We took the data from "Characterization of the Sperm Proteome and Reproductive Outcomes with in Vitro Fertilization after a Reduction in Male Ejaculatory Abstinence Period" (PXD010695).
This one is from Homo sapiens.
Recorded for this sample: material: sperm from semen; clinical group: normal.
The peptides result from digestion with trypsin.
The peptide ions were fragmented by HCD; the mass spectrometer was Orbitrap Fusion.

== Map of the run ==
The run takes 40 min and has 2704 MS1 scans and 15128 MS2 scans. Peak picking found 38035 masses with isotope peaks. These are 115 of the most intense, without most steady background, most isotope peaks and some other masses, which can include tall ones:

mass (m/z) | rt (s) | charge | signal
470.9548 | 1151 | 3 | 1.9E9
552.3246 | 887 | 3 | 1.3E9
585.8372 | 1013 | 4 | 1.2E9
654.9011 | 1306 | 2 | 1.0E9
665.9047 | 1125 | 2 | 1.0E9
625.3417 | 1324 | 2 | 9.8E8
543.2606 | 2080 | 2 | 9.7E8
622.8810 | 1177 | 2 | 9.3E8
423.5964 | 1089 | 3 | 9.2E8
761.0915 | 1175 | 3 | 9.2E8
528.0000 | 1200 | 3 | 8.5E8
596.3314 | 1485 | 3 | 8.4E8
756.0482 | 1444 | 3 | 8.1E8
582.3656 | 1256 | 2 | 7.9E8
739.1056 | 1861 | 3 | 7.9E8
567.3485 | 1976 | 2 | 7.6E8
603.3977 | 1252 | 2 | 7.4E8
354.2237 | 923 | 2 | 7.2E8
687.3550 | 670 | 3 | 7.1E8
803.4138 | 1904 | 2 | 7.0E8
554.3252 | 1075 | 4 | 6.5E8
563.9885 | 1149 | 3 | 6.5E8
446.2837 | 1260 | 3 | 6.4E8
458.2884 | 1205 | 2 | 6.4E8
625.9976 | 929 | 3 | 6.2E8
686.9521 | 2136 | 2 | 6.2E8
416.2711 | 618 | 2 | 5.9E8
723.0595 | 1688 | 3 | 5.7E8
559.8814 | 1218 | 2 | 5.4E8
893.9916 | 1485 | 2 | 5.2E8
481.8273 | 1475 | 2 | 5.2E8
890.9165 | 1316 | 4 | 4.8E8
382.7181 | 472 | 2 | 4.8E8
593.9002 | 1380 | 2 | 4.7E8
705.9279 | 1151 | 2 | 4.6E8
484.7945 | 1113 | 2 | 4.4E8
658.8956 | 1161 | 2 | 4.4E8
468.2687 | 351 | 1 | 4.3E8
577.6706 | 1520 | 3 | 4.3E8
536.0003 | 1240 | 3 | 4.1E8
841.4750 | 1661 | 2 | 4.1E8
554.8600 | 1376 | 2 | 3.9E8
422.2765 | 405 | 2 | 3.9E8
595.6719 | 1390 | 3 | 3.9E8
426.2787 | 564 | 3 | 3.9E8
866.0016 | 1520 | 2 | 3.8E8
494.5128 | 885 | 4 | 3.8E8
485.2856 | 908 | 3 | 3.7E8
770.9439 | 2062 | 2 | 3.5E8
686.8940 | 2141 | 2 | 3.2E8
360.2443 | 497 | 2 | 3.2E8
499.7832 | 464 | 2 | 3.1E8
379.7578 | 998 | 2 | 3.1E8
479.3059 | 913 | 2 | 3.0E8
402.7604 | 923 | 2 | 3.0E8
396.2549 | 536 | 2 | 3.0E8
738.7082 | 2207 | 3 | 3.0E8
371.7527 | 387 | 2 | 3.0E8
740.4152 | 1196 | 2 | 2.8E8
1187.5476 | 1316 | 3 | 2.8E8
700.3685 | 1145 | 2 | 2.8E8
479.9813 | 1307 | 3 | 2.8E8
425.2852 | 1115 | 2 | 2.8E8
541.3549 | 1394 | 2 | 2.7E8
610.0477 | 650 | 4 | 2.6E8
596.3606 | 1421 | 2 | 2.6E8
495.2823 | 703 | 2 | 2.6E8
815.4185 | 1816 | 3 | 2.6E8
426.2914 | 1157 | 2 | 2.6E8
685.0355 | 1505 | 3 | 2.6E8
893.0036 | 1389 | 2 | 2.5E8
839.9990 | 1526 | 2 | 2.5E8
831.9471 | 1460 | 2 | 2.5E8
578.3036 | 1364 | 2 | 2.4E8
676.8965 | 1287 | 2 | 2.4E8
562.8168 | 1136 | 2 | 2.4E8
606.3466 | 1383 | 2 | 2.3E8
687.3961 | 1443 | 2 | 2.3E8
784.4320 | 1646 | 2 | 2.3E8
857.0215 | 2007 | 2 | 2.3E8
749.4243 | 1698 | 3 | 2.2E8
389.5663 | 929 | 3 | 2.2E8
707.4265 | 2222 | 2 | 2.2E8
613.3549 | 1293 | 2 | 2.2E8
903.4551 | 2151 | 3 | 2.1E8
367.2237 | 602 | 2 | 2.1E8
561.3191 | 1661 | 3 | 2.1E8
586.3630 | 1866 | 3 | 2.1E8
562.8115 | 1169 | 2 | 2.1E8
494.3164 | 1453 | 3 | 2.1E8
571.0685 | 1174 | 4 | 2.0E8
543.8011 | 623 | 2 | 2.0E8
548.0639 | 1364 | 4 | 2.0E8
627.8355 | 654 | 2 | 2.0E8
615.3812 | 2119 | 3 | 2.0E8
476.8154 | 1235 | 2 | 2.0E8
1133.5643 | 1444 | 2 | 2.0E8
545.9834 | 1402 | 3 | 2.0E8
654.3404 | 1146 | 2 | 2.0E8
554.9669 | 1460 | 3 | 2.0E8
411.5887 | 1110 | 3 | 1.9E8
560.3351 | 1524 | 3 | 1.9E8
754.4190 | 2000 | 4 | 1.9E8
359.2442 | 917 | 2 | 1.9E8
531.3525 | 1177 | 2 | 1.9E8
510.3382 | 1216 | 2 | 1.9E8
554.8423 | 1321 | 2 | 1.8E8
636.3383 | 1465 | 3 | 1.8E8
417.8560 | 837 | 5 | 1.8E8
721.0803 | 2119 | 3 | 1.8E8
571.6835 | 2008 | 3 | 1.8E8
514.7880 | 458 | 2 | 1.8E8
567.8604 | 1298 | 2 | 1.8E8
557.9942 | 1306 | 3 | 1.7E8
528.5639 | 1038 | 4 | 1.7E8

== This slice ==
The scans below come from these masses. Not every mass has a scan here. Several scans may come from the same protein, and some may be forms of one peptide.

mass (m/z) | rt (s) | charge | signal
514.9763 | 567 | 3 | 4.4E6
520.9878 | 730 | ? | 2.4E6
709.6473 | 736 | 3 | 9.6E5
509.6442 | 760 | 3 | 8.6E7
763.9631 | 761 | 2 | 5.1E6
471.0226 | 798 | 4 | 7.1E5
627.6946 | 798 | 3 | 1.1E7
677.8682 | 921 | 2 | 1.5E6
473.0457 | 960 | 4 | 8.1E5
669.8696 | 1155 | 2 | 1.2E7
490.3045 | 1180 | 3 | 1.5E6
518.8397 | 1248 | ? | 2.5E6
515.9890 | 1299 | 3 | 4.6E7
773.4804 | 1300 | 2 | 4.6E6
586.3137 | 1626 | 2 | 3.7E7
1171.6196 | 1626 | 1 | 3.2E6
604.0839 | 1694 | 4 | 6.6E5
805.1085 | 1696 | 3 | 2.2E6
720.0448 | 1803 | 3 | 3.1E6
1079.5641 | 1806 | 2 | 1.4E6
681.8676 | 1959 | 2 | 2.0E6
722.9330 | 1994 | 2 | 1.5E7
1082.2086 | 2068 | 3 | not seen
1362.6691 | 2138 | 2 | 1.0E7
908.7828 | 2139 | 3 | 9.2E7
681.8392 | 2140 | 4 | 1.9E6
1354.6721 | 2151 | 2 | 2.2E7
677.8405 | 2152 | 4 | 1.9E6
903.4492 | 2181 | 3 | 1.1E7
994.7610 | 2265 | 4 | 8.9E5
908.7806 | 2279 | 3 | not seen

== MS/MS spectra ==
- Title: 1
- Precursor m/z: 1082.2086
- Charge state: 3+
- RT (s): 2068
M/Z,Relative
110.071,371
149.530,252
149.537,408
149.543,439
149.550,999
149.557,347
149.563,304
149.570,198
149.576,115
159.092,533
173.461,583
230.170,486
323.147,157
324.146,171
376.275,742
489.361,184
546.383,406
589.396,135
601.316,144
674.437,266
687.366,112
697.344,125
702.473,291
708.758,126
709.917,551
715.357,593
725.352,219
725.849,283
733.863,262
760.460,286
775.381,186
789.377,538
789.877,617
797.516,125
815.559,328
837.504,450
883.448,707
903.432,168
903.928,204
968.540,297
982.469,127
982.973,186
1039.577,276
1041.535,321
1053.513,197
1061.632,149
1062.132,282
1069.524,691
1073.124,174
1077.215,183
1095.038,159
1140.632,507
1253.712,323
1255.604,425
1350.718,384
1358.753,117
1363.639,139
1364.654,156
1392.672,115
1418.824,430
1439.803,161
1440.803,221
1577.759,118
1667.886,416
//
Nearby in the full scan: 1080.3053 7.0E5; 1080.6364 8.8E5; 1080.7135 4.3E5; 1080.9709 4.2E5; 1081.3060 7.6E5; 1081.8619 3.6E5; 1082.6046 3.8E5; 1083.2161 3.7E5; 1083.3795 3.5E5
Peak identities:
  376.275 y1
  489.361 y2
  546.383 y3
  674.437 y4
  837.504 y5
  968.540 y6
  1039.577 y7
  1140.632 y8
  1253.712 y9
  1439.803 y10
  1667.886 y12
  601.316 b3
  715.357 b4
  883.448 b6
  1069.524 b7
  1255.604 b8
  1392.672 b9
  725.352 b10 2+
  1577.759 b11
  789.377 b11 2+
  903.432 b13 2+
  697.344 b4-H2O
  687.366 a4
  1041.535 a7
  323.147 int HGQ
  324.146 int WH
  110.071 imm. H
  159.092 imm. W
  230.170 tag ion
  725.849 b10 2+ isotope
  789.877 b11 2+ isotope
  903.928 b13 2+ isotope
  1440.803 y10 isotope
Putative peptide: (tmt)-EQNNPAWWHGQPMWLTAMYQGLK(tmt)
ID confidence: firm, 99%
Runners-up: none

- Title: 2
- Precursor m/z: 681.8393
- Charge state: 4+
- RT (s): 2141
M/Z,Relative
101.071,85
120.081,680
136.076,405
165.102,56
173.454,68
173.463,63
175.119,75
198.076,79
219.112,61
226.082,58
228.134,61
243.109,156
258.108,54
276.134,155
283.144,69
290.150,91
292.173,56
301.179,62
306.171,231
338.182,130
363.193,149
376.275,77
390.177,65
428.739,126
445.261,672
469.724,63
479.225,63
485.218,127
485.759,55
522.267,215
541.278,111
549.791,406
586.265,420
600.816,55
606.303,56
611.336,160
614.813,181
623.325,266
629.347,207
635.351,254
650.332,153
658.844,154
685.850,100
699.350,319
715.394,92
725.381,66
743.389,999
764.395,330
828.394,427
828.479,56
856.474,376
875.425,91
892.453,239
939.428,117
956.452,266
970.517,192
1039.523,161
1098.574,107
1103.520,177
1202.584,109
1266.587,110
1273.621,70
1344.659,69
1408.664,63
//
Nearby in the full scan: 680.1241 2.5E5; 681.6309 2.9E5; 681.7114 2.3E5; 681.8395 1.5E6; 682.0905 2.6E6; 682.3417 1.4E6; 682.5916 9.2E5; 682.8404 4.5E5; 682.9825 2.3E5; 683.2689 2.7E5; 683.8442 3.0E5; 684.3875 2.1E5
Peak identities:
  175.119 y1
  338.182 y2
  485.218 y3
  586.265 y4
  699.350 y5
  828.394 y6
  956.452 y7
  1103.520 y8
  1266.587 y9
  1408.664 y11
  445.261 b2
  629.347 b4
  743.389 b5
  856.474 b6
  970.517 b7
  1098.574 b8
  522.267 y4-CH4SO
  635.351 y5-CH4SO
  764.395 y6-CH4SO
  892.453 y7-CH4SO
  939.428 y7-NH3
  469.724 y7-H2O 2+
  1039.523 y8-CH4SO
  1202.584 y9-CH4SO
  1273.621 y10-CH4SO
  1344.659 y11-CH4SO
  611.336 b4-H2O
  725.381 b5-H2O
  715.394 a5
  828.479 a6
  219.112 int FA
  228.134 int NI
  243.109 int NQ
  258.108 int QE
  276.134 int QF
  290.150 int FAA
  390.177 int NQF
  101.071 imm. Q
  120.081 imm. F
  136.076 imm. Y
Putative peptide: (tmt)-TNPSNINQFAAAYFQELTM(ox)YR
ID confidence: firm, 99%
Runners-up: none

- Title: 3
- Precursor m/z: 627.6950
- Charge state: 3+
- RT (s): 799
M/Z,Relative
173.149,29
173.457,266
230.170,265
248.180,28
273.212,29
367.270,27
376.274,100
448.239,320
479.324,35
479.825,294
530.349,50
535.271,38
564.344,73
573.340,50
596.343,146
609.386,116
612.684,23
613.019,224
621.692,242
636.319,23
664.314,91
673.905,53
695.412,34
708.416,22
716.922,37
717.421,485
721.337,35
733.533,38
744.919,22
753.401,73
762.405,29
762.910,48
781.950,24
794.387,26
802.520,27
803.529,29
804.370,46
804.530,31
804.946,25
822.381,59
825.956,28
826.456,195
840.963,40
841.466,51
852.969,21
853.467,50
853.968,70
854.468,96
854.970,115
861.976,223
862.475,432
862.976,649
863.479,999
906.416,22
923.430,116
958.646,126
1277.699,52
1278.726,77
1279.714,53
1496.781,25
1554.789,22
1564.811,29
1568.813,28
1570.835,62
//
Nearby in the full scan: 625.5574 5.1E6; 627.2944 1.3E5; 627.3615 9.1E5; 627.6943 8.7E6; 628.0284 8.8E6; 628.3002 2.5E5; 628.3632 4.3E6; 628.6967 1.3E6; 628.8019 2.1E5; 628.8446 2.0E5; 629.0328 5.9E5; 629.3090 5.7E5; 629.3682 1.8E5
Peak identities:
  376.274 y1
  733.533 y2
  367.270 y2 2+
  958.646 y4
  479.825 y4 2+
  530.349 y5 2+
  609.386 y7 2+
  673.905 y8 2+
  717.421 y9 2+
  448.239 b1
  535.271 b2
  664.314 b3
  721.337 b4
  822.381 b5
  923.430 b6
  753.401 b9 2+
  708.416 y9-H2O 2+
  804.370 b5-H2O
  636.319 a3
  794.387 a5
  621.692 p-H2O 3+
  230.170 tag ion
Putative peptide: (tmt)-W(diox)SEGTTPQK(tmt)K(tmt)
ID confidence: good, 90%
Runners-up: none

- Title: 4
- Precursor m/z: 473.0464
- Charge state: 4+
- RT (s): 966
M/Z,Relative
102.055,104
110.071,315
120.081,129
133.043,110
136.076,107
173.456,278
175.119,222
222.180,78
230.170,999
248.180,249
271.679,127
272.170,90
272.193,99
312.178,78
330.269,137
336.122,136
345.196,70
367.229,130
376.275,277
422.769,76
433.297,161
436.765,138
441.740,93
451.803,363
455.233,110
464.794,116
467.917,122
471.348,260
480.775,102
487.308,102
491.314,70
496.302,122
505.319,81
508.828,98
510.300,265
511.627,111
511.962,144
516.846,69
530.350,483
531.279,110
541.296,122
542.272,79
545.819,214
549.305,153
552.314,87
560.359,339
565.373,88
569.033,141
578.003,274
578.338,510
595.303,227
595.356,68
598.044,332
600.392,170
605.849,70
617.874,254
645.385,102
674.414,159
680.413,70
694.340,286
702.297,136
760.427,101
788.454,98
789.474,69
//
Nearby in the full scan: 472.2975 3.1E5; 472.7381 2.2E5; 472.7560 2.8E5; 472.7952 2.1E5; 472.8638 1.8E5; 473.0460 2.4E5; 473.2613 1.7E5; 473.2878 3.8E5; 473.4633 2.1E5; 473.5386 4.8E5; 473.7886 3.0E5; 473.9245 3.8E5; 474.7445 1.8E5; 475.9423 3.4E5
Peak identities:
  376.275 y1
  433.297 y2
  530.350 y3
  508.828 y5 2+
  565.373 y6 2+
  645.385 y7 2+
  471.348 b2
  600.392 b3
  760.427 b4
  680.413 b7 2+
  330.269 a1
  102.055 imm. E
  133.043 imm. C(cam)
  230.170 tag ion
Putative peptide: K(tmt)LEC(cam)LK(tmt)EPGK(tmt)
ID confidence: fair, 75%
Runners-up: none

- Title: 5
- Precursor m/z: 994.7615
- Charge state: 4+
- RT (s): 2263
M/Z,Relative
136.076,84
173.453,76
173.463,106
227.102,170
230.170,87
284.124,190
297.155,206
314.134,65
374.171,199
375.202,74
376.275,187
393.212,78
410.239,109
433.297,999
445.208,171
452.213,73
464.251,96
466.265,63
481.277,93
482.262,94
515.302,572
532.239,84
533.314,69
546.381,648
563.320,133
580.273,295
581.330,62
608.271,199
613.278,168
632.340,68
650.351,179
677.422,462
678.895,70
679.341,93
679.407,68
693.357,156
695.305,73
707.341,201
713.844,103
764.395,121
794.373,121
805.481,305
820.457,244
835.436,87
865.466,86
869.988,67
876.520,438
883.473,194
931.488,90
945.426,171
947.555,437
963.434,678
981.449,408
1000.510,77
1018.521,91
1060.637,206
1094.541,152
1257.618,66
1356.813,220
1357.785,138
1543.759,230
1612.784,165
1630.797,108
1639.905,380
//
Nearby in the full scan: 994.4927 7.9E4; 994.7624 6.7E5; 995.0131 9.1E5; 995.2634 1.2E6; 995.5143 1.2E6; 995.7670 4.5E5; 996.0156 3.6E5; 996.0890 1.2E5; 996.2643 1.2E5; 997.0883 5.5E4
Peak identities:
  376.275 y1
  433.297 y2
  546.381 y3
  677.422 y4
  805.481 y5
  876.520 y6
  947.555 y7
  1060.637 y8
  678.895 y11 2+
  1639.905 y14
  820.457 y14 2+
  869.988 y15 2+
  613.278 b3
  981.449 b7
  1543.759 b13
  1630.797 b14
  515.302 b3-H3PO4
  883.473 b7-H3PO4
  963.434 b7-H2O
  1612.784 b14-H2O
  227.102 int PE
  284.124 int PAD
  297.155 int PAQ
  314.134 int SPE
  374.171 int PEF
  393.212 int PPPT
  410.239 int PAQL
  445.208 int PEFA
  452.213 int PADPA
  464.251 int PPPTA
  466.265 int PPTAV
  481.277 int PAQLA
  563.320 int PPPTAV
  580.273 int PADPAQ
  608.271 int PEFAY
  707.341 int PEFAYV
  136.076 imm. Y
  230.170 tag ion
Putative peptide: (tmt)-TTT(ph)PPSSPPPTAVSPEFAYVPADPAQLAAQMLGK(tmt)
ID confidence: tentative, 40%
Runners-up: (tmt)-TT(ph)TPPSSPPPTAVSPEFAYVPADPAQLAAQMLGK(tmt) (speculative, 20%); (tmt)-T(ph)TTPPSSPPPTAVSPEFAYVPADPAQLAAQMLGK(tmt) (speculative, 15%); (tmt)-TTTPPSS(ph)PPPTAVSPEFAYVPADPAQLAAQMLGK(tmt) (speculative, 5%)

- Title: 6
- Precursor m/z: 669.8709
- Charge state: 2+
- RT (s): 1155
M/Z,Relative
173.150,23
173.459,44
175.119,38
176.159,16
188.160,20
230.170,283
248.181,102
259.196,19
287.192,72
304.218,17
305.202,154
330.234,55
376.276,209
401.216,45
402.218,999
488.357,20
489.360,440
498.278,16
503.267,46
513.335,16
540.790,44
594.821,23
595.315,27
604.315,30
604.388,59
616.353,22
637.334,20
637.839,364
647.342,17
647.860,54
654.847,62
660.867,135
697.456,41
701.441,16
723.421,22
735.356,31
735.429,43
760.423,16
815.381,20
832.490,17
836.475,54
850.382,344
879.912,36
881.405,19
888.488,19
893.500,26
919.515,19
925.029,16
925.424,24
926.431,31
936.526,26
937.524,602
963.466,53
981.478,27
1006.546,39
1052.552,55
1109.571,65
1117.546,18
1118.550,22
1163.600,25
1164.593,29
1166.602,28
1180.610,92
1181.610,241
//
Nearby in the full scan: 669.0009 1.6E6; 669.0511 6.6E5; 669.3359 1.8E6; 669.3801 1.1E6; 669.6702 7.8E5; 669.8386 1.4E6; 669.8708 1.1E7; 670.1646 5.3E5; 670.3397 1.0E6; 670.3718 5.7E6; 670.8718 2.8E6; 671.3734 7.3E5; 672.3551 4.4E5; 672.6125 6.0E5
Peak identities:
  376.276 y1
  489.360 y2
  604.388 y3
  735.429 y4
  836.475 y5
  937.524 y6
  1052.552 y7
  287.192 b1
  402.218 b2
  503.267 b3
  604.315 b4
  735.356 b5
  850.382 b6
  963.466 b7
  919.515 y6-H2O
  259.196 a1
  660.867 p-H2O 2+
  230.170 tag ion
Putative peptide: (tmt)-GN(deam)TTMDIK(tmt)
ID confidence: firm, 99%
Runners-up: none

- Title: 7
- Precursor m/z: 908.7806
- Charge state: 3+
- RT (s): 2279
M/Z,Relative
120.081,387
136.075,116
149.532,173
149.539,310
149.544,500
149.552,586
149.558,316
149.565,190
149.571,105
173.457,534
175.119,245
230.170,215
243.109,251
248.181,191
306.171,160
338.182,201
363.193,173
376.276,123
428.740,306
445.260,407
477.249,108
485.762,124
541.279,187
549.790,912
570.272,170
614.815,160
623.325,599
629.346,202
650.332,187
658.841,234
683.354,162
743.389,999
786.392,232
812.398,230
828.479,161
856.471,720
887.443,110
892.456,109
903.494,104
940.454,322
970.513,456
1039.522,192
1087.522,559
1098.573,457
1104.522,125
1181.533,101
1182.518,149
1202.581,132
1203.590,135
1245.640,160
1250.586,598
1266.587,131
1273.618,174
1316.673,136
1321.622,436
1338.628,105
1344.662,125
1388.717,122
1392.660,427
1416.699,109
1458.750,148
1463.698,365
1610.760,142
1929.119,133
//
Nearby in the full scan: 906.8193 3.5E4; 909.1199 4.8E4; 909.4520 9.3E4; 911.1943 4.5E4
Same neutral mass as scan 2, in a different charge state, but 2 min later. Recurring here: that scan's b4, b5, b6, b7, b8, y1, y2 and y9.
Peak identities:
  175.119 y1
  338.182 y2
  243.109 y3 2+
  1266.587 y9
  445.260 b2
  629.346 b4
  743.389 b5
  856.471 b6
  970.513 b7
  1098.573 b8
  1245.640 b9
  1316.673 b10
  1458.750 b12
  892.456 y7-CH4SO
  1039.522 y8-CH4SO
  1202.581 y9-CH4SO
  1273.618 y10-CH4SO
  1344.662 y11-CH4SO
  828.479 a6
  887.443 p-CH4SO 3+
  120.081 imm. F
  136.075 imm. Y
  230.170 tag ion
  1203.590 y9-CH4SO isotope
Putative peptide: (tmt)-TNPSNINQFAAAYFQELTM(ox)YR
ID confidence: firm, 99%
Runners-up: none

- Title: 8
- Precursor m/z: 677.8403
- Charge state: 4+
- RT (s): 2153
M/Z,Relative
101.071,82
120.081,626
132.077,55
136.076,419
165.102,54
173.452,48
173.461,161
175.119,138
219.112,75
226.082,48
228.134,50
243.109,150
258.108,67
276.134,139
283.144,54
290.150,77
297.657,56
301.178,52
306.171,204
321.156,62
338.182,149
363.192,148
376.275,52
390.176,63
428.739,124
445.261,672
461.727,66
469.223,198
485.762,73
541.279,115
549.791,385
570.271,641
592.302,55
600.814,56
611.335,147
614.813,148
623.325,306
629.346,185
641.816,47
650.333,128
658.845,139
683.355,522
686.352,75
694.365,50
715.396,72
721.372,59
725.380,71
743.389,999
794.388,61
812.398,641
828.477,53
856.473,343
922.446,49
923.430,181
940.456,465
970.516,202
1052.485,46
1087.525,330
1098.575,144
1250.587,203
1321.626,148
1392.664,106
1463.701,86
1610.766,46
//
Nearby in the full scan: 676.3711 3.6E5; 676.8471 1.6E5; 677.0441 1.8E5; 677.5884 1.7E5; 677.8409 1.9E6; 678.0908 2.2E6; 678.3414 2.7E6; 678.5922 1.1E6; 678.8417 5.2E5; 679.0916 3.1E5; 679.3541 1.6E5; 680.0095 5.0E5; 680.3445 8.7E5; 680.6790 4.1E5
Compared with scan 7, this peptide measures about 15.99 Da lighter. The peaks in common include that scan's b2, b4, b5, b6, b7, b8, y1 and y2. Shifted by that mass: scan 7's y9 to 1250.587.
Peak identities:
  175.119 y1
  338.182 y2
  469.223 y3
  570.271 y4
  683.355 y5
  812.398 y6
  940.456 y7
  1087.525 y8
  1250.587 y9
  1321.626 y10
  1392.664 y11
  1463.701 y12
  1610.766 y13
  445.261 b2
  629.346 b4
  743.389 b5
  856.473 b6
  970.516 b7
  1098.575 b8
  321.156 y2-NH3
  794.388 y6-H2O
  922.446 y7-H2O
  923.430 y7-NH3
  461.727 y7-H2O 2+
  611.335 b4-H2O
  725.380 b5-H2O
  715.396 a5
  828.477 a6
  219.112 int FA
  228.134 int NI
  243.109 int NQ
  258.108 int QE
  276.134 int QF
  290.150 int FAA
  390.176 int NQF
  101.071 imm. Q
  120.081 imm. F
  136.076 imm. Y
Putative peptide: (tmt)-TNPSNINQFAAAYFQELTMYR
ID confidence: firm, 99%
Runners-up: none

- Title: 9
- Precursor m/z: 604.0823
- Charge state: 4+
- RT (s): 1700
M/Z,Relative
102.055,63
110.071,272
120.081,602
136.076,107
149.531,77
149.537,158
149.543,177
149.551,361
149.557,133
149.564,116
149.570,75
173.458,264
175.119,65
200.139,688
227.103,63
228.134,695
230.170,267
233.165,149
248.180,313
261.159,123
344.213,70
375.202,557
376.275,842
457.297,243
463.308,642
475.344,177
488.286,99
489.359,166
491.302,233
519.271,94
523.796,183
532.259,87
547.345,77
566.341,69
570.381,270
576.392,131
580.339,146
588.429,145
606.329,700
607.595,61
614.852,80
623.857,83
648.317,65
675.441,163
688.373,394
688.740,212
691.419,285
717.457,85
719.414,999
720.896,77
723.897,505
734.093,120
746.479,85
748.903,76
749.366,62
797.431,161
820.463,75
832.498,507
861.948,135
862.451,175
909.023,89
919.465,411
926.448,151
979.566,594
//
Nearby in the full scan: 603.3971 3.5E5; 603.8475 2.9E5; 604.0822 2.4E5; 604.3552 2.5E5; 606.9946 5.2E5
Peak identities:
  376.275 y1
  463.308 y2
  576.392 y3
  691.419 y4
  820.463 y5
  523.796 b5 2+
  580.339 b6 2+
  623.857 b7 2+
  688.373 b8 2+
  723.897 b9 2+
  797.431 b10 2+
  861.948 b11 2+
  919.465 b12 2+
  614.852 b7-H2O 2+
  102.055 imm. E
  120.081 imm. F
  230.170 tag ion
  862.451 b11 2+ isotope
Putative peptide: (tmt)-ETDK(tmt)NISEAFEDLSK(tmt)
ID confidence: firm, 99%
Runners-up: none

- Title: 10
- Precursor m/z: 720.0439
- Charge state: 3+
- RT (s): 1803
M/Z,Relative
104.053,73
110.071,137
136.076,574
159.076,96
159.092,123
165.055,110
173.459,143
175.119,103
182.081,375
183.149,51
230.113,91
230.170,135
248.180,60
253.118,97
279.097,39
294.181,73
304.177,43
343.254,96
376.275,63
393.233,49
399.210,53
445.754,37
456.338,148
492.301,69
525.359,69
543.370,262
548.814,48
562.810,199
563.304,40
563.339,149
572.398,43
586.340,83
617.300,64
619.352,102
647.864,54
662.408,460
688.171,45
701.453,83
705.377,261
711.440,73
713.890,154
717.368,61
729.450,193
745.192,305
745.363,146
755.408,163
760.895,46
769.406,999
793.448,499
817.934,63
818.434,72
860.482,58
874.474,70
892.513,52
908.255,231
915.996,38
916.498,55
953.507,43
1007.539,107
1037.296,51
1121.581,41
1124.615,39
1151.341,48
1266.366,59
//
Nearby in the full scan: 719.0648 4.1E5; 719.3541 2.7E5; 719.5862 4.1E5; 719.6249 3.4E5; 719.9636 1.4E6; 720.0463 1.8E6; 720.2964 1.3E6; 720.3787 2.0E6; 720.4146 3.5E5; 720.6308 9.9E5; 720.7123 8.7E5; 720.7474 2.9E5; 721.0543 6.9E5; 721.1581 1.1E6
Peak identities:
  182.081 y1
  253.118 y2
  393.233 b1
  492.301 b2
  563.339 b3
  662.408 b4
  793.448 b5
  1124.615 b8
  562.810 b8 2+
  619.352 b9 2+
  647.864 b10 2+
  705.377 b11 2+
  769.406 b12 2+
  817.934 b13 2+
  874.474 b14 2+
  953.507 b16 2+
  760.895 b12-NH3 2+
  915.996 b15-H2O 2+
  159.076 int TG
  230.113 int TGA
  617.300 int PPHIGD
  104.053 imm. M
  110.071 imm. H
  136.076 imm. Y
  230.170 tag ion
  818.434 b13 2+ isotope
  916.498 b15-H2O 2+ isotope
Putative peptide: (tmt)-YVAVMPPHIGDQPLTGAY
ID confidence: firm, 99%
Runners-up: none

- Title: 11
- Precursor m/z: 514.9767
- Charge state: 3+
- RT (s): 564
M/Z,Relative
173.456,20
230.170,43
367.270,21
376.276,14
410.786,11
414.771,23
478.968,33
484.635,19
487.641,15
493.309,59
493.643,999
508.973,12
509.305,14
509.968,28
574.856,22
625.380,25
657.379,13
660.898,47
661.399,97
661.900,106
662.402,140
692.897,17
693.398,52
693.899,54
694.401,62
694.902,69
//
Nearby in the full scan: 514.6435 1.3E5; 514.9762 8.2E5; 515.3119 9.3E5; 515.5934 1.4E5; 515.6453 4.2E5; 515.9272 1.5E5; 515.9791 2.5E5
Peak identities:
  376.276 y1
  367.270 y2 2+
  410.786 y3 2+
  493.643 p-CH4SO 3+
  508.973 p-H2O 3+
  509.305 p-NH3 3+
  230.170 tag ion
Putative peptide: (tmt)-TTSGM(ox)SK(tmt)K(tmt)
ID confidence: good, 90%
Runners-up: none

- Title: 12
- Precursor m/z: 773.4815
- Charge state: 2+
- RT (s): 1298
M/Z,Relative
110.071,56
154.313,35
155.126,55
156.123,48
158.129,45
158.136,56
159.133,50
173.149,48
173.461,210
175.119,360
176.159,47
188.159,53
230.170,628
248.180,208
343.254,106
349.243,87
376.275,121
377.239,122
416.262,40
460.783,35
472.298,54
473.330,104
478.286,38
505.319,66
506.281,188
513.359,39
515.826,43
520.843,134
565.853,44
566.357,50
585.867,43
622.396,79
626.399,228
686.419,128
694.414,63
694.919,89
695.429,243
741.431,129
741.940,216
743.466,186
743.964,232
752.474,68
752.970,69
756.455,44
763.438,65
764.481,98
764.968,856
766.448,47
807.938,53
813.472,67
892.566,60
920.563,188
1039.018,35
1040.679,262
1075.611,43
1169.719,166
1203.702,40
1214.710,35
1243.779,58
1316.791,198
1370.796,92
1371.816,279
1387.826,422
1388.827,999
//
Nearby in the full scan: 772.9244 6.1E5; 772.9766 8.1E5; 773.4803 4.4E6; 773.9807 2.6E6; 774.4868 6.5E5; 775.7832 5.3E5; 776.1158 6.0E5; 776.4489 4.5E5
Peak identities:
  175.119 y1
  416.262 y3
  626.399 y5
  1040.679 y7
  520.843 y7 2+
  1169.719 y8
  377.239 b1
  506.281 b2
  920.563 b4
  460.783 b4 2+
  565.853 b6 2+
  1243.779 b7
  622.396 b7 2+
  686.419 b8 2+
  349.243 a1
  478.286 a2
  892.566 a4
  764.481 p-H2O 2+
  764.968 p-NH3 2+
  230.170 tag ion
  566.357 b6 2+ isotope
Putative peptide: (tmt)-FEGK(tmt)PLLQR
ID confidence: firm, 99%
Runners-up: none

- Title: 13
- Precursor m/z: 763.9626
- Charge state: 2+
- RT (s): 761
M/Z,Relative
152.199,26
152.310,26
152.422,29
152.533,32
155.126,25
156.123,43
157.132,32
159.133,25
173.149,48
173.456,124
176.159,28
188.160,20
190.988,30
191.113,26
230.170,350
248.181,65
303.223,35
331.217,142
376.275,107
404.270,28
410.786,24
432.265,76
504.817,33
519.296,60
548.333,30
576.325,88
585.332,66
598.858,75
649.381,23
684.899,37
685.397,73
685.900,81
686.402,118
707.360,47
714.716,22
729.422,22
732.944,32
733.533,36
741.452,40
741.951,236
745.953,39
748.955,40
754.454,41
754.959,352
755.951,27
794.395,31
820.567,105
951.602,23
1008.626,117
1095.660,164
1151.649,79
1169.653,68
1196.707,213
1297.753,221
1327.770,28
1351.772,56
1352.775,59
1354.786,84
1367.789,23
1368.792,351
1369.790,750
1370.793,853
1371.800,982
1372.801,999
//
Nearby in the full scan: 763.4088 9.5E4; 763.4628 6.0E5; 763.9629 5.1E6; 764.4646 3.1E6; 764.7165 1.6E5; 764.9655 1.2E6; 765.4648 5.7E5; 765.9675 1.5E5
Peak identities:
  376.275 y1
  733.533 y2
  820.567 y3
  951.602 y4
  1008.626 y5
  504.817 y5 2+
  1095.660 y6
  548.333 y6 2+
  1196.707 y7
  598.858 y7 2+
  331.217 b1
  432.265 b2
  519.296 b3
  576.325 b4
  707.360 b5
  794.395 b6
  1151.649 b7
  303.223 a1
  404.270 a2
  754.959 p-H2O 2+
  230.170 tag ion
Putative peptide: (tmt)-TTSGMSK(tmt)K(tmt)
ID confidence: firm, 99%
Runners-up: none

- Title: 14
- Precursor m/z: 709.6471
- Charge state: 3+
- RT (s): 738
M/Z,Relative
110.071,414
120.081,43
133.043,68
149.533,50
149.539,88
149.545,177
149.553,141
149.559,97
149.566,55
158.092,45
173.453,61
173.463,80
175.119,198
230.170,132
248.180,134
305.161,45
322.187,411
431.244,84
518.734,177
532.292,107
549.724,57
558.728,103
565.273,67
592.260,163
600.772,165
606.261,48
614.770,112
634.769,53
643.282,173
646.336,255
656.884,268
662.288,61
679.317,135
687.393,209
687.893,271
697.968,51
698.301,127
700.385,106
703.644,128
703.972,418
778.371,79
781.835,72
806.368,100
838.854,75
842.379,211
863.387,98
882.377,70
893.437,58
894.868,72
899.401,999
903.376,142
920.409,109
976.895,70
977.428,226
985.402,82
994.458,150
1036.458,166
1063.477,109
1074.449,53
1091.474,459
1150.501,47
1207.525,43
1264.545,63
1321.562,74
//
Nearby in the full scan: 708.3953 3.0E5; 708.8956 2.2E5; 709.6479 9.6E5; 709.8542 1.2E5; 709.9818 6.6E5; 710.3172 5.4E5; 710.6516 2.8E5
Peak identities:
  175.119 y1
  322.187 y2
  565.273 y4
  679.317 y5
  842.379 y6
  899.401 y7
  1036.458 y8
  518.734 y8 2+
  1150.501 y9
  1207.525 y10
  1264.545 y11
  1321.562 y12
  431.244 b2
  532.292 b3
  646.336 b4
  806.368 b5
  863.387 b6
  920.409 b7
  977.428 b8
  1091.474 b9
  614.770 b10 2+
  643.282 b11 2+
  781.835 b13 2+
  838.854 b14 2+
  903.376 b15 2+
  158.092 y1-NH3
  305.161 y2-NH3
  662.288 y5-NH3
  882.377 y7-NH3
  1074.449 b9-NH3
  606.261 b10-NH3 2+
  634.769 b11-NH3 2+
  894.868 b15-NH3 2+
  778.371 a5
  1063.477 a9
  703.644 p-H2O 3+
  703.972 p-NH3 3+
  110.071 imm. H
  120.081 imm. F
  133.043 imm. C(cam)
  230.170 tag ion
Putative peptide: (tmt)-SNTNC(cam)GGGNHGYNNEFR
ID confidence: firm, 99%
Runners-up: none

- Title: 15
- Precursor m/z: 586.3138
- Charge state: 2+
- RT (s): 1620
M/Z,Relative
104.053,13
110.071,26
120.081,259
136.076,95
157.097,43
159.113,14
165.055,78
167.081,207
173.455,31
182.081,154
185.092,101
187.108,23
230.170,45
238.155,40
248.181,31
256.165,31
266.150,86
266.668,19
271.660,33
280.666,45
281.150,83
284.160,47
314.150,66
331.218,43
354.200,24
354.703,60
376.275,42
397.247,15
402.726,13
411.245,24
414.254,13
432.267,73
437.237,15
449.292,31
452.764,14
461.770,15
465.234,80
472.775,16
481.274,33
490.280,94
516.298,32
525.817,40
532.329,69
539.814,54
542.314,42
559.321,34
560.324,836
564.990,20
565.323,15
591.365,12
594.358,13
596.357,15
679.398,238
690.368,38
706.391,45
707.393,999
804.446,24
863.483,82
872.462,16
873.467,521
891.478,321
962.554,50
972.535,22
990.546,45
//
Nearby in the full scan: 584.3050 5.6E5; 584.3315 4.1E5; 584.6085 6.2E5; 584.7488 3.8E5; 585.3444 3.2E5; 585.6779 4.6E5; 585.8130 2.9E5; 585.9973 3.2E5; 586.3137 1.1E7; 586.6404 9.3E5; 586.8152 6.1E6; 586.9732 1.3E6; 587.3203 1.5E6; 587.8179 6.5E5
Peak identities:
  182.081 y1
  281.150 y2
  465.234 y4
  331.218 b1
  432.267 b2
  560.324 b3
  707.393 b4
  804.446 b5
  891.478 b6
  990.546 b7
  414.254 b2-H2O
  542.314 b3-H2O
  690.368 b4-NH3
  873.467 b6-H2O
  972.535 b7-H2O
  532.329 a3
  679.398 a4
  863.483 a6
  962.554 a7
  157.097 int PS-CO
  159.113 int SV-CO
  167.081 int PS-H2O
  185.092 int PS
  187.108 int SV
  266.150 int PSV-H2O
  284.160 int PSV
  120.081 imm. F
  136.076 imm. Y
  230.170 tag ion
Putative peptide: (tmt)-TTQFPSVY
ID confidence: firm, 99%
Runners-up: none

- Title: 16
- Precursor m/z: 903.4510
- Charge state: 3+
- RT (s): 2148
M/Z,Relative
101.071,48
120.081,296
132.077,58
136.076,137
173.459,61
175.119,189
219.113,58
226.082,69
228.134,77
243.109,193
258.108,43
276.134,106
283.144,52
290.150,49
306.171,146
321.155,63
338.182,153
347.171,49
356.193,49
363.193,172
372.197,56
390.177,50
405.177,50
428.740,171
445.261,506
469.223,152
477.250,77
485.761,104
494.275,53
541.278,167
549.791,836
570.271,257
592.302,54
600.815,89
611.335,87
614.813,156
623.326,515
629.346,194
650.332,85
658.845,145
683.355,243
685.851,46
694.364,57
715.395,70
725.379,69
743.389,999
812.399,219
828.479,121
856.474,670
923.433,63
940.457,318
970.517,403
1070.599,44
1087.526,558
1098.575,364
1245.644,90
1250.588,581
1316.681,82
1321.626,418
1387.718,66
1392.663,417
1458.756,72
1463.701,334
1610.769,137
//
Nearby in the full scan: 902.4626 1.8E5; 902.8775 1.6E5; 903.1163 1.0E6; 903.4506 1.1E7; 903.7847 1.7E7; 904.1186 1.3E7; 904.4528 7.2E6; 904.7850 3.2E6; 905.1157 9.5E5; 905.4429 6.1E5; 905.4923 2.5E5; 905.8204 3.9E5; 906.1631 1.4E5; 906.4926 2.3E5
The same neutral mass as scan 8, in a different charge state and at about the same time. The peaks in common include scan 8's y6, y7, y8, y9, y10, y11, y12 and y13.
Peak identities:
  175.119 y1
  338.182 y2
  469.223 y3
  570.271 y4
  683.355 y5
  812.399 y6
  940.457 y7
  1087.526 y8
  1250.588 y9
  1321.626 y10
  1392.663 y11
  1463.701 y12
  1610.769 y13
  445.261 b2
  629.346 b4
  743.389 b5
  856.474 b6
  970.517 b7
  1098.575 b8
  1245.644 b9
  1316.681 b10
  1387.718 b11
  1458.756 b12
  321.155 y2-NH3
  923.433 y7-NH3
  611.335 b4-H2O
  725.379 b5-H2O
  715.395 a5
  828.479 a6
  219.113 int FA
  228.134 int NI
  243.109 int NQ
  258.108 int QE
  276.134 int QF
  290.150 int FAA
  347.171 int QFA
  356.193 int INQ
  390.177 int NQF
  405.177 int FQE
  101.071 imm. Q
  120.081 imm. F
  136.076 imm. Y
Putative peptide: (tmt)-TNPSNINQFAAAYFQELTMYR
ID confidence: firm, 99%
Runners-up: none

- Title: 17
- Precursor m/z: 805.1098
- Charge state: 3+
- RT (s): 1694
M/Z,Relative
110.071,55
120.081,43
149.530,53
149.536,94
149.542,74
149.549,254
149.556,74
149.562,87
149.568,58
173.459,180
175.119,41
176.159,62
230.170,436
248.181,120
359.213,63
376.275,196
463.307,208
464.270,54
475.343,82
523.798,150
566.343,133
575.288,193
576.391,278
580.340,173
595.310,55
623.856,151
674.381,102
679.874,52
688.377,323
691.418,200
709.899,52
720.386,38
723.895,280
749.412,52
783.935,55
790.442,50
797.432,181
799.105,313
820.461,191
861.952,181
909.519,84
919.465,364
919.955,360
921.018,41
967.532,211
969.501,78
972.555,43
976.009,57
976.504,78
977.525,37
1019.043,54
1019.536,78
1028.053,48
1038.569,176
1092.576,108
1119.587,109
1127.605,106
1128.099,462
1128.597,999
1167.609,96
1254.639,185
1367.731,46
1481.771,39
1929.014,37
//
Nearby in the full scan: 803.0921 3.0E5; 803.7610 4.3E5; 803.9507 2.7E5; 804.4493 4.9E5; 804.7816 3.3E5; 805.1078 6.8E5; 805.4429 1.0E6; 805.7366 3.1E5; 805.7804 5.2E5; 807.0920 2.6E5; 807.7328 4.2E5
The same neutral mass as scan 9, in a different charge state and at about the same time. Recurring here: that scan's b10 2+, b11 2+, b12 2+, y1, y2, y3, y4 and y5.
Peak identities:
  376.275 y1
  463.307 y2
  576.391 y3
  691.418 y4
  820.461 y5
  967.532 y6
  1038.569 y7
  1167.609 y8
  1254.639 y9
  1367.731 y10
  1481.771 y11
  977.525 y13 2+
  1028.053 y14 2+
  359.213 b1
  575.288 b3
  523.798 b5 2+
  580.340 b6 2+
  623.856 b7 2+
  688.377 b8 2+
  723.895 b9 2+
  797.432 b10 2+
  861.952 b11 2+
  919.465 b12 2+
  976.009 b13 2+
  1019.043 y14-H2O 2+
  799.105 p-H2O 3+
  120.081 imm. F
  230.170 tag ion
  976.504 b13 2+ isotope
Putative peptide: (tmt)-ETDK(tmt)NISEAFEDLSK(tmt)
ID confidence: firm, 99%
Runners-up: none

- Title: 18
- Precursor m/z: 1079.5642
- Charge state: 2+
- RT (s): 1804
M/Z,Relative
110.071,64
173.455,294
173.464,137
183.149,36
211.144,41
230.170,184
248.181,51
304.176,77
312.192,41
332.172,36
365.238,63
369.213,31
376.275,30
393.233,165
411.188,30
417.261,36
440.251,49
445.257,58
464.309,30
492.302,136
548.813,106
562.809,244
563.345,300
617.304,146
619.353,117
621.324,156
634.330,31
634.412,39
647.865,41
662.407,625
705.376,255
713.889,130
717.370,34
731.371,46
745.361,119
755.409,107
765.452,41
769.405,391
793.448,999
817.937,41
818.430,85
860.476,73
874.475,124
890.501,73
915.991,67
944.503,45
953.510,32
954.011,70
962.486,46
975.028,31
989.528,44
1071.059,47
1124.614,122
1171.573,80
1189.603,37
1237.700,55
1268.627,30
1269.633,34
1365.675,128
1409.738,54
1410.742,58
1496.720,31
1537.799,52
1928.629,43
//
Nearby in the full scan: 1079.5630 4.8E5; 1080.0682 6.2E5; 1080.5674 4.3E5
The same neutral mass as scan 10, at another charge and at about the same time. The peaks in common include that scan's b8, b9 2+, b10 2+, b11 2+, b12 2+, b13 2+, b14 2+ and b16 2+.
Peak identities:
  411.188 y4
  621.324 y6
  1171.573 y11
  1268.627 y12
  1365.675 y13
  1496.720 y14
  393.233 b1
  492.302 b2
  563.345 b3
  662.407 b4
  793.448 b5
  890.501 b6
  1124.614 b8
  1237.700 b9
  619.353 b9 2+
  647.865 b10 2+
  1409.738 b11
  705.376 b11 2+
  1537.799 b12
  769.405 b12 2+
  817.937 b13 2+
  874.475 b14 2+
  953.510 b16 2+
  731.371 y7-H2O
  915.991 b15-H2O 2+
  944.503 b16-H2O 2+
  365.238 a1
  464.309 a2
  634.412 a4
  765.452 a5
  1071.059 p-NH3 2+
  183.149 int PL-CO
  211.144 int PL
  312.192 int PLT
  332.172 int PPH
  369.213 int PLTG
  440.251 int QPLT
  445.257 int PPHI
  617.304 int PPHIGD
  110.071 imm. H
  230.170 tag ion
  954.011 b16 2+ isotope
  1269.633 y12 isotope
  1410.742 b11 isotope
Putative peptide: (tmt)-YVAVMPPHIGDQPLTGAY
ID confidence: firm, 99%
Runners-up: none

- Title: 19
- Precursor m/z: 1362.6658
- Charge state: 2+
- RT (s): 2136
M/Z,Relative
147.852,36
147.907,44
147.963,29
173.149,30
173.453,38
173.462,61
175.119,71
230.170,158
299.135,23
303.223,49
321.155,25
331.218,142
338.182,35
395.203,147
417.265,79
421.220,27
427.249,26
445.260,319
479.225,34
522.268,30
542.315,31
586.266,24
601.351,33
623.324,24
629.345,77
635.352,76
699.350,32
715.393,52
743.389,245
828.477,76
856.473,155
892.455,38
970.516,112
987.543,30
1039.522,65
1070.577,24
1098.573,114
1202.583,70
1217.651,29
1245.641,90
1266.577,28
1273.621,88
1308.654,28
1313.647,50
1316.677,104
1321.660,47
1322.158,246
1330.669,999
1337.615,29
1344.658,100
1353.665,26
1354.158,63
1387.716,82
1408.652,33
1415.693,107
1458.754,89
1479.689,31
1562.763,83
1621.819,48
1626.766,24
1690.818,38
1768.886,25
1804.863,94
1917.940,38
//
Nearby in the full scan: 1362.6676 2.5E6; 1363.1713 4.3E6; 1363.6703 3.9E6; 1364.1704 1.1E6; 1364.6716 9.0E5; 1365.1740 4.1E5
The same neutral mass as scan 7, in a different charge state, but 2 min earlier. Recurring here: scan 7's b7, b8, b9, b10, b12, y1, y2 and y9.
Peak identities:
  175.119 y1
  338.182 y2
  586.266 y4
  699.350 y5
  1266.577 y9
  1337.615 y10
  1408.652 y11
  1479.689 y12
  1626.766 y13
  331.218 b1
  445.260 b2
  542.315 b3
  629.345 b4
  743.389 b5
  856.473 b6
  970.516 b7
  1098.573 b8
  1245.641 b9
  1316.677 b10
  1387.716 b11
  1458.754 b12
  1621.819 b13
  1768.886 b14
  321.155 y2-NH3
  421.220 y3-CH4SO
  522.268 y4-CH4SO
  635.352 y5-CH4SO
  892.455 y7-CH4SO
  1039.522 y8-CH4SO
  1202.583 y9-CH4SO
  1273.621 y10-CH4SO
  1344.658 y11-CH4SO
  1415.693 y12-CH4SO
  1562.763 y13-CH4SO
  1690.818 y14-CH4SO
  1804.863 y15-CH4SO
  1917.940 y16-CH4SO
  427.249 b2-H2O
  303.223 a1
  417.265 a2
  601.351 a4
  715.393 a5
  828.477 a6
  1070.577 a8
  1217.651 a9
  1330.669 p-CH4SO 2+
  1353.665 p-H2O 2+
  1354.158 p-NH3 2+
  299.135 int NPS
  230.170 tag ion
Putative peptide: (tmt)-TNPSNINQFAAAYFQELTM(ox)YR
ID confidence: firm, 99%
Runners-up: none

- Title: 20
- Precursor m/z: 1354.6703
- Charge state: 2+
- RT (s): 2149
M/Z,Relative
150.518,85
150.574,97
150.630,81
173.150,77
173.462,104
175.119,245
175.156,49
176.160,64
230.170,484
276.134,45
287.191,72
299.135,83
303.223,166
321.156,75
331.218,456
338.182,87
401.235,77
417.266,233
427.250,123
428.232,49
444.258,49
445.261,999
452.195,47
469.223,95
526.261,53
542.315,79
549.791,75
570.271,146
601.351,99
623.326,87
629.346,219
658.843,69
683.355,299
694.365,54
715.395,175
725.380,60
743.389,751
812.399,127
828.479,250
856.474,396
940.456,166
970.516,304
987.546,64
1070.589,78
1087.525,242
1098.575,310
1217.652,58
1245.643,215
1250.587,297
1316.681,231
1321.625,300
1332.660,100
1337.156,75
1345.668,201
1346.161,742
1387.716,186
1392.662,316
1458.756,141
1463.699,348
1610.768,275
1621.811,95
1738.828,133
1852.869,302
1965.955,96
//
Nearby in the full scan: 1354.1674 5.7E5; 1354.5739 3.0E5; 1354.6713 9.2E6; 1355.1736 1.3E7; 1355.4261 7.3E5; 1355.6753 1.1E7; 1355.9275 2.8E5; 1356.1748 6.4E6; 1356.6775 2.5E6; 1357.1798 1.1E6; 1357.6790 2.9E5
Same neutral mass as scan 16, at another charge and at about the same time. Recurring here: that scan's y6, y7, y8, y9, y10, y11, y12 and y13.
Peak identities:
  175.119 y1
  338.182 y2
  469.223 y3
  570.271 y4
  683.355 y5
  812.399 y6
  940.456 y7
  1087.525 y8
  1250.587 y9
  1321.625 y10
  1392.662 y11
  1463.699 y12
  1610.768 y13
  1738.828 y14
  1852.869 y15
  1965.955 y16
  331.218 b1
  445.261 b2
  542.315 b3
  629.346 b4
  743.389 b5
  856.474 b6
  970.516 b7
  1098.575 b8
  1245.643 b9
  1316.681 b10
  1387.716 b11
  1458.756 b12
  1621.811 b13
  321.156 y2-NH3
  452.195 y3-NH3
  427.250 b2-H2O
  428.232 b2-NH3
  725.380 b5-H2O
  303.223 a1
  417.266 a2
  601.351 a4
  715.395 a5
  828.479 a6
  1217.652 a9
  1345.668 p-H2O 2+
  1346.161 p-NH3 2+
  276.134 int QF
  299.135 int NPS
  526.261 int PSNIN
  230.170 tag ion
Putative peptide: (tmt)-TNPSNINQFAAAYFQELTMYR
ID confidence: firm, 99%
Runners-up: none

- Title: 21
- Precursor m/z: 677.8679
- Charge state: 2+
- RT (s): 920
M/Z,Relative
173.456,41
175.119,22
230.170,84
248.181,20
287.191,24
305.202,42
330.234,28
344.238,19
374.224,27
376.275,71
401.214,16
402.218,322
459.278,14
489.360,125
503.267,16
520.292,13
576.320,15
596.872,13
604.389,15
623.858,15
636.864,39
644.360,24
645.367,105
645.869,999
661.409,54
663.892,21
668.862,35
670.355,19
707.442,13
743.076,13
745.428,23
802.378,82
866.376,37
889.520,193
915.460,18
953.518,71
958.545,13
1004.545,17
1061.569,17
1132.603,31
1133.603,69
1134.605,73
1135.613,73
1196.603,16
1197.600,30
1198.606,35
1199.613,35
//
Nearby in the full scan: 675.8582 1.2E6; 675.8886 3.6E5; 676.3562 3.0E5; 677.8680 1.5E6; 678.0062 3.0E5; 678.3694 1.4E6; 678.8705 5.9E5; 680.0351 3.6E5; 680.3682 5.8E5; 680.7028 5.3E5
Against scan 6, this peptide measures about 15.99 Da heavier. Recurring here: that scan's b1, b2, b3, y1, y2 and y3. Moved by the same mass: that scan's b6 to 866.376, y6 to 953.518.
Peak identities:
  376.275 y1
  489.360 y2
  604.389 y3
  953.518 y6
  287.191 b1
  402.218 b2
  503.267 b3
  866.376 b6
  889.520 y6-CH4SO
  1004.545 y7-CH4SO
  802.378 b6-CH4SO
  915.460 b7-CH4SO
  374.224 a2
  645.869 p-CH4SO 2+
  668.862 p-H2O 2+
  230.170 tag ion
Putative peptide: (tmt)-GN(deam)TTM(ox)DIK(tmt)
ID confidence: firm, 99%
Runners-up: none

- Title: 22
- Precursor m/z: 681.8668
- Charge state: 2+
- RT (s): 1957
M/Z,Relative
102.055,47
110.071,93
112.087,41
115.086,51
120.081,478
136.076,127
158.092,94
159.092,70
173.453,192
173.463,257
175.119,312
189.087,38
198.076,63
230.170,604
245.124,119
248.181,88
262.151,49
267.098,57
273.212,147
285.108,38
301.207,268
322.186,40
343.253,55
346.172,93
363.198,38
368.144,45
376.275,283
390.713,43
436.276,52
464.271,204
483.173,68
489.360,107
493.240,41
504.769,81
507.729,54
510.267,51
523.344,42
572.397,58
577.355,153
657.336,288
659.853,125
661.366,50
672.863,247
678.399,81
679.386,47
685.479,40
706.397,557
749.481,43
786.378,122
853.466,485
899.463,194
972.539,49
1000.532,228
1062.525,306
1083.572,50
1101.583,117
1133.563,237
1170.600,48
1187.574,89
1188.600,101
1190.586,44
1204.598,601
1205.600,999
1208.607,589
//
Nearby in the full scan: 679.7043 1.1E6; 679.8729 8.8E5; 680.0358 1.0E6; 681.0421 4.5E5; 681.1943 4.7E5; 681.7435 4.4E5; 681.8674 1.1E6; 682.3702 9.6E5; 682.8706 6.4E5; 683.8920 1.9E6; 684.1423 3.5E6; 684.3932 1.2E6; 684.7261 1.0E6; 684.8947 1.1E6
Peak identities:
  175.119 y1
  262.151 y2
  363.198 y3
  510.267 y4
  657.336 y5
  786.378 y6
  899.463 y7
  1062.525 y8
  301.207 b1
  464.271 b2
  577.355 b3
  706.397 b4
  853.466 b5
  1000.532 b6
  1101.583 b7
  158.092 y1-NH3
  245.124 y2-NH3
  346.172 y3-NH3
  493.240 y4-NH3
  1083.572 b7-H2O
  1170.600 b8-H2O
  273.212 a1
  436.276 a2
  678.399 a4
  972.539 a6
  672.863 p-H2O 2+
  189.087 int TS
  102.055 imm. E
  112.087 imm. R-NH3
  120.081 imm. F
  136.076 imm. Y
  230.170 tag ion
Putative peptide: (tmt)-AYLEFFTSR
ID confidence: firm, 99%
Runners-up: none

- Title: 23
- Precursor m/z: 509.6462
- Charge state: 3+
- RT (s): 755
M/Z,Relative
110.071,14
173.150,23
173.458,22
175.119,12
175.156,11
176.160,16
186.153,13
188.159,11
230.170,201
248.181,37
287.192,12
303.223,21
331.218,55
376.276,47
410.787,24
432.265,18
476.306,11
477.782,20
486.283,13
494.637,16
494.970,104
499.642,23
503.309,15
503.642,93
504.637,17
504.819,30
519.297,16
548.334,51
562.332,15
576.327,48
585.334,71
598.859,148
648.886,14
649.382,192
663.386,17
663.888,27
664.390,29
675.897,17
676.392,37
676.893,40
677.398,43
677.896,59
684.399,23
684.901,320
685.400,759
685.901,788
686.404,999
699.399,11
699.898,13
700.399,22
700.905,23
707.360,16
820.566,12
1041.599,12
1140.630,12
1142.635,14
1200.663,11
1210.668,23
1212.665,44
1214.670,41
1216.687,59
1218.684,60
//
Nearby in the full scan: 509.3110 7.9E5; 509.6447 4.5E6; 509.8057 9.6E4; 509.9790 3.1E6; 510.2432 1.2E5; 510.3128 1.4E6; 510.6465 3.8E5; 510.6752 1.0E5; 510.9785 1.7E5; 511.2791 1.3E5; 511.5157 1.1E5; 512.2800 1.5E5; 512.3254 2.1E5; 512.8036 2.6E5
The same neutral mass as scan 13, at another charge and at about the same time. The peaks in common include scan 13's b2, b3, b5, y1, y3, y5 2+, y6 2+ and y7 2+.
Peak identities:
  376.276 y1
  820.566 y3
  410.787 y3 2+
  476.306 y4 2+
  504.819 y5 2+
  548.334 y6 2+
  598.859 y7 2+
  331.218 b1
  432.265 b2
  519.297 b3
  707.360 b5
  303.223 a1
  503.642 p-H2O 3+
  230.170 tag ion
Putative peptide: (tmt)-TTSGMSK(tmt)K(tmt)
ID confidence: good, 90%
Runners-up: none

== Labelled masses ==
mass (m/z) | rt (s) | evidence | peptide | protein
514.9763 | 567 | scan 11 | (tmt)-TTSGM(ox)SK(tmt)K(tmt) | CABYR
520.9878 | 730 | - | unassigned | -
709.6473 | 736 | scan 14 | (tmt)-SNTNC(cam)GGGNHGYNNEFR | ENPP3
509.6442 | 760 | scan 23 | (tmt)-TTSGMSK(tmt)K(tmt) | CABYR
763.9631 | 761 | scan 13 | (tmt)-TTSGMSK(tmt)K(tmt) | CABYR
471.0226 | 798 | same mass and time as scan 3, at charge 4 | (tmt)-W(diox)SEGTTPQK(tmt)K(tmt) | CABYR
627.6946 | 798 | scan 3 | (tmt)-W(diox)SEGTTPQK(tmt)K(tmt) | CABYR
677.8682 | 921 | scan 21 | (tmt)-GN(deam)TTM(ox)DIK(tmt) | CABYR
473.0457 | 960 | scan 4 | K(tmt)LEC(cam)LK(tmt)EPGK(tmt) (uncertain) | CABYR, if the peptide is right
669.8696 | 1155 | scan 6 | (tmt)-GN(deam)TTMDIK(tmt) | CABYR
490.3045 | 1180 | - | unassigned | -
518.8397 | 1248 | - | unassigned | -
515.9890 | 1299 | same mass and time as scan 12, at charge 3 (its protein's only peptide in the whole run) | (tmt)-FEGK(tmt)PLLQR | BOLA2 (rests on one peptide)
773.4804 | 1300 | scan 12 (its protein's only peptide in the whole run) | (tmt)-FEGK(tmt)PLLQR | BOLA2 (rests on one peptide)
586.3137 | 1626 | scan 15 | (tmt)-TTQFPSVY | CABYR
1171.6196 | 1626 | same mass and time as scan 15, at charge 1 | (tmt)-TTQFPSVY | CABYR
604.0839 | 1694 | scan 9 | (tmt)-ETDK(tmt)NISEAFEDLSK(tmt) | VPS36
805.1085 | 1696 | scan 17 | (tmt)-ETDK(tmt)NISEAFEDLSK(tmt) | VPS36
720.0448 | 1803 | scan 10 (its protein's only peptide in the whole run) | (tmt)-YVAVMPPHIGDQPLTGAY | BLVRB (rests on one peptide)
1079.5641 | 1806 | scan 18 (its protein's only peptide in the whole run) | (tmt)-YVAVMPPHIGDQPLTGAY | BLVRB (rests on one peptide)
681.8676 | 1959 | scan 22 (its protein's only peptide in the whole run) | (tmt)-AYLEFFTSR | MTHFR (rests on one peptide)
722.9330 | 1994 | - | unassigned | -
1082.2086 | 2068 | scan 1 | (tmt)-EQNNPAWWHGQPMWLTAMYQGLK(tmt) | ENPP3
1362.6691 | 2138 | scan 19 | (tmt)-TNPSNINQFAAAYFQELTM(ox)YR | CABYR
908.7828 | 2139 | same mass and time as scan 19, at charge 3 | (tmt)-TNPSNINQFAAAYFQELTM(ox)YR | CABYR
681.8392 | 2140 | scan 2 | (tmt)-TNPSNINQFAAAYFQELTM(ox)YR | CABYR
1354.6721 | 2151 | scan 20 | (tmt)-TNPSNINQFAAAYFQELTMYR | CABYR
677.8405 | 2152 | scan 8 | (tmt)-TNPSNINQFAAAYFQELTMYR | CABYR
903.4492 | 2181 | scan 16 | (tmt)-TNPSNINQFAAAYFQELTMYR | CABYR
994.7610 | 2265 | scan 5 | (tmt)-TTT(ph)PPSSPPPTAVSPEFAYVPADPAQLAAQMLGK(tmt) (only a guess) | CABYR, if the peptide is right
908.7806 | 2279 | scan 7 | (tmt)-TNPSNINQFAAAYFQELTM(ox)YR | CABYR

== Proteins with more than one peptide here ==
- Scans 1 and 14: 2 peptides of Ectonucleotide pyrophosphatase/phosphodiesterase family member 3 (ENPP3, O14638). These scans cover residues 243-265 and 474-490 of its 875 residues.
- Scans 2, 3, 6, 7, 8, 11, 13, 15, 16, 19, 20, 21 and 23: 5 peptides of Calcium-binding tyrosine phosphorylation-regulated protein (CABYR, O75952). These scans cover residues 28-56, 70-79, 119-126 and 351-358 of its 493 residues. Scans 4 and 5 may belong here too.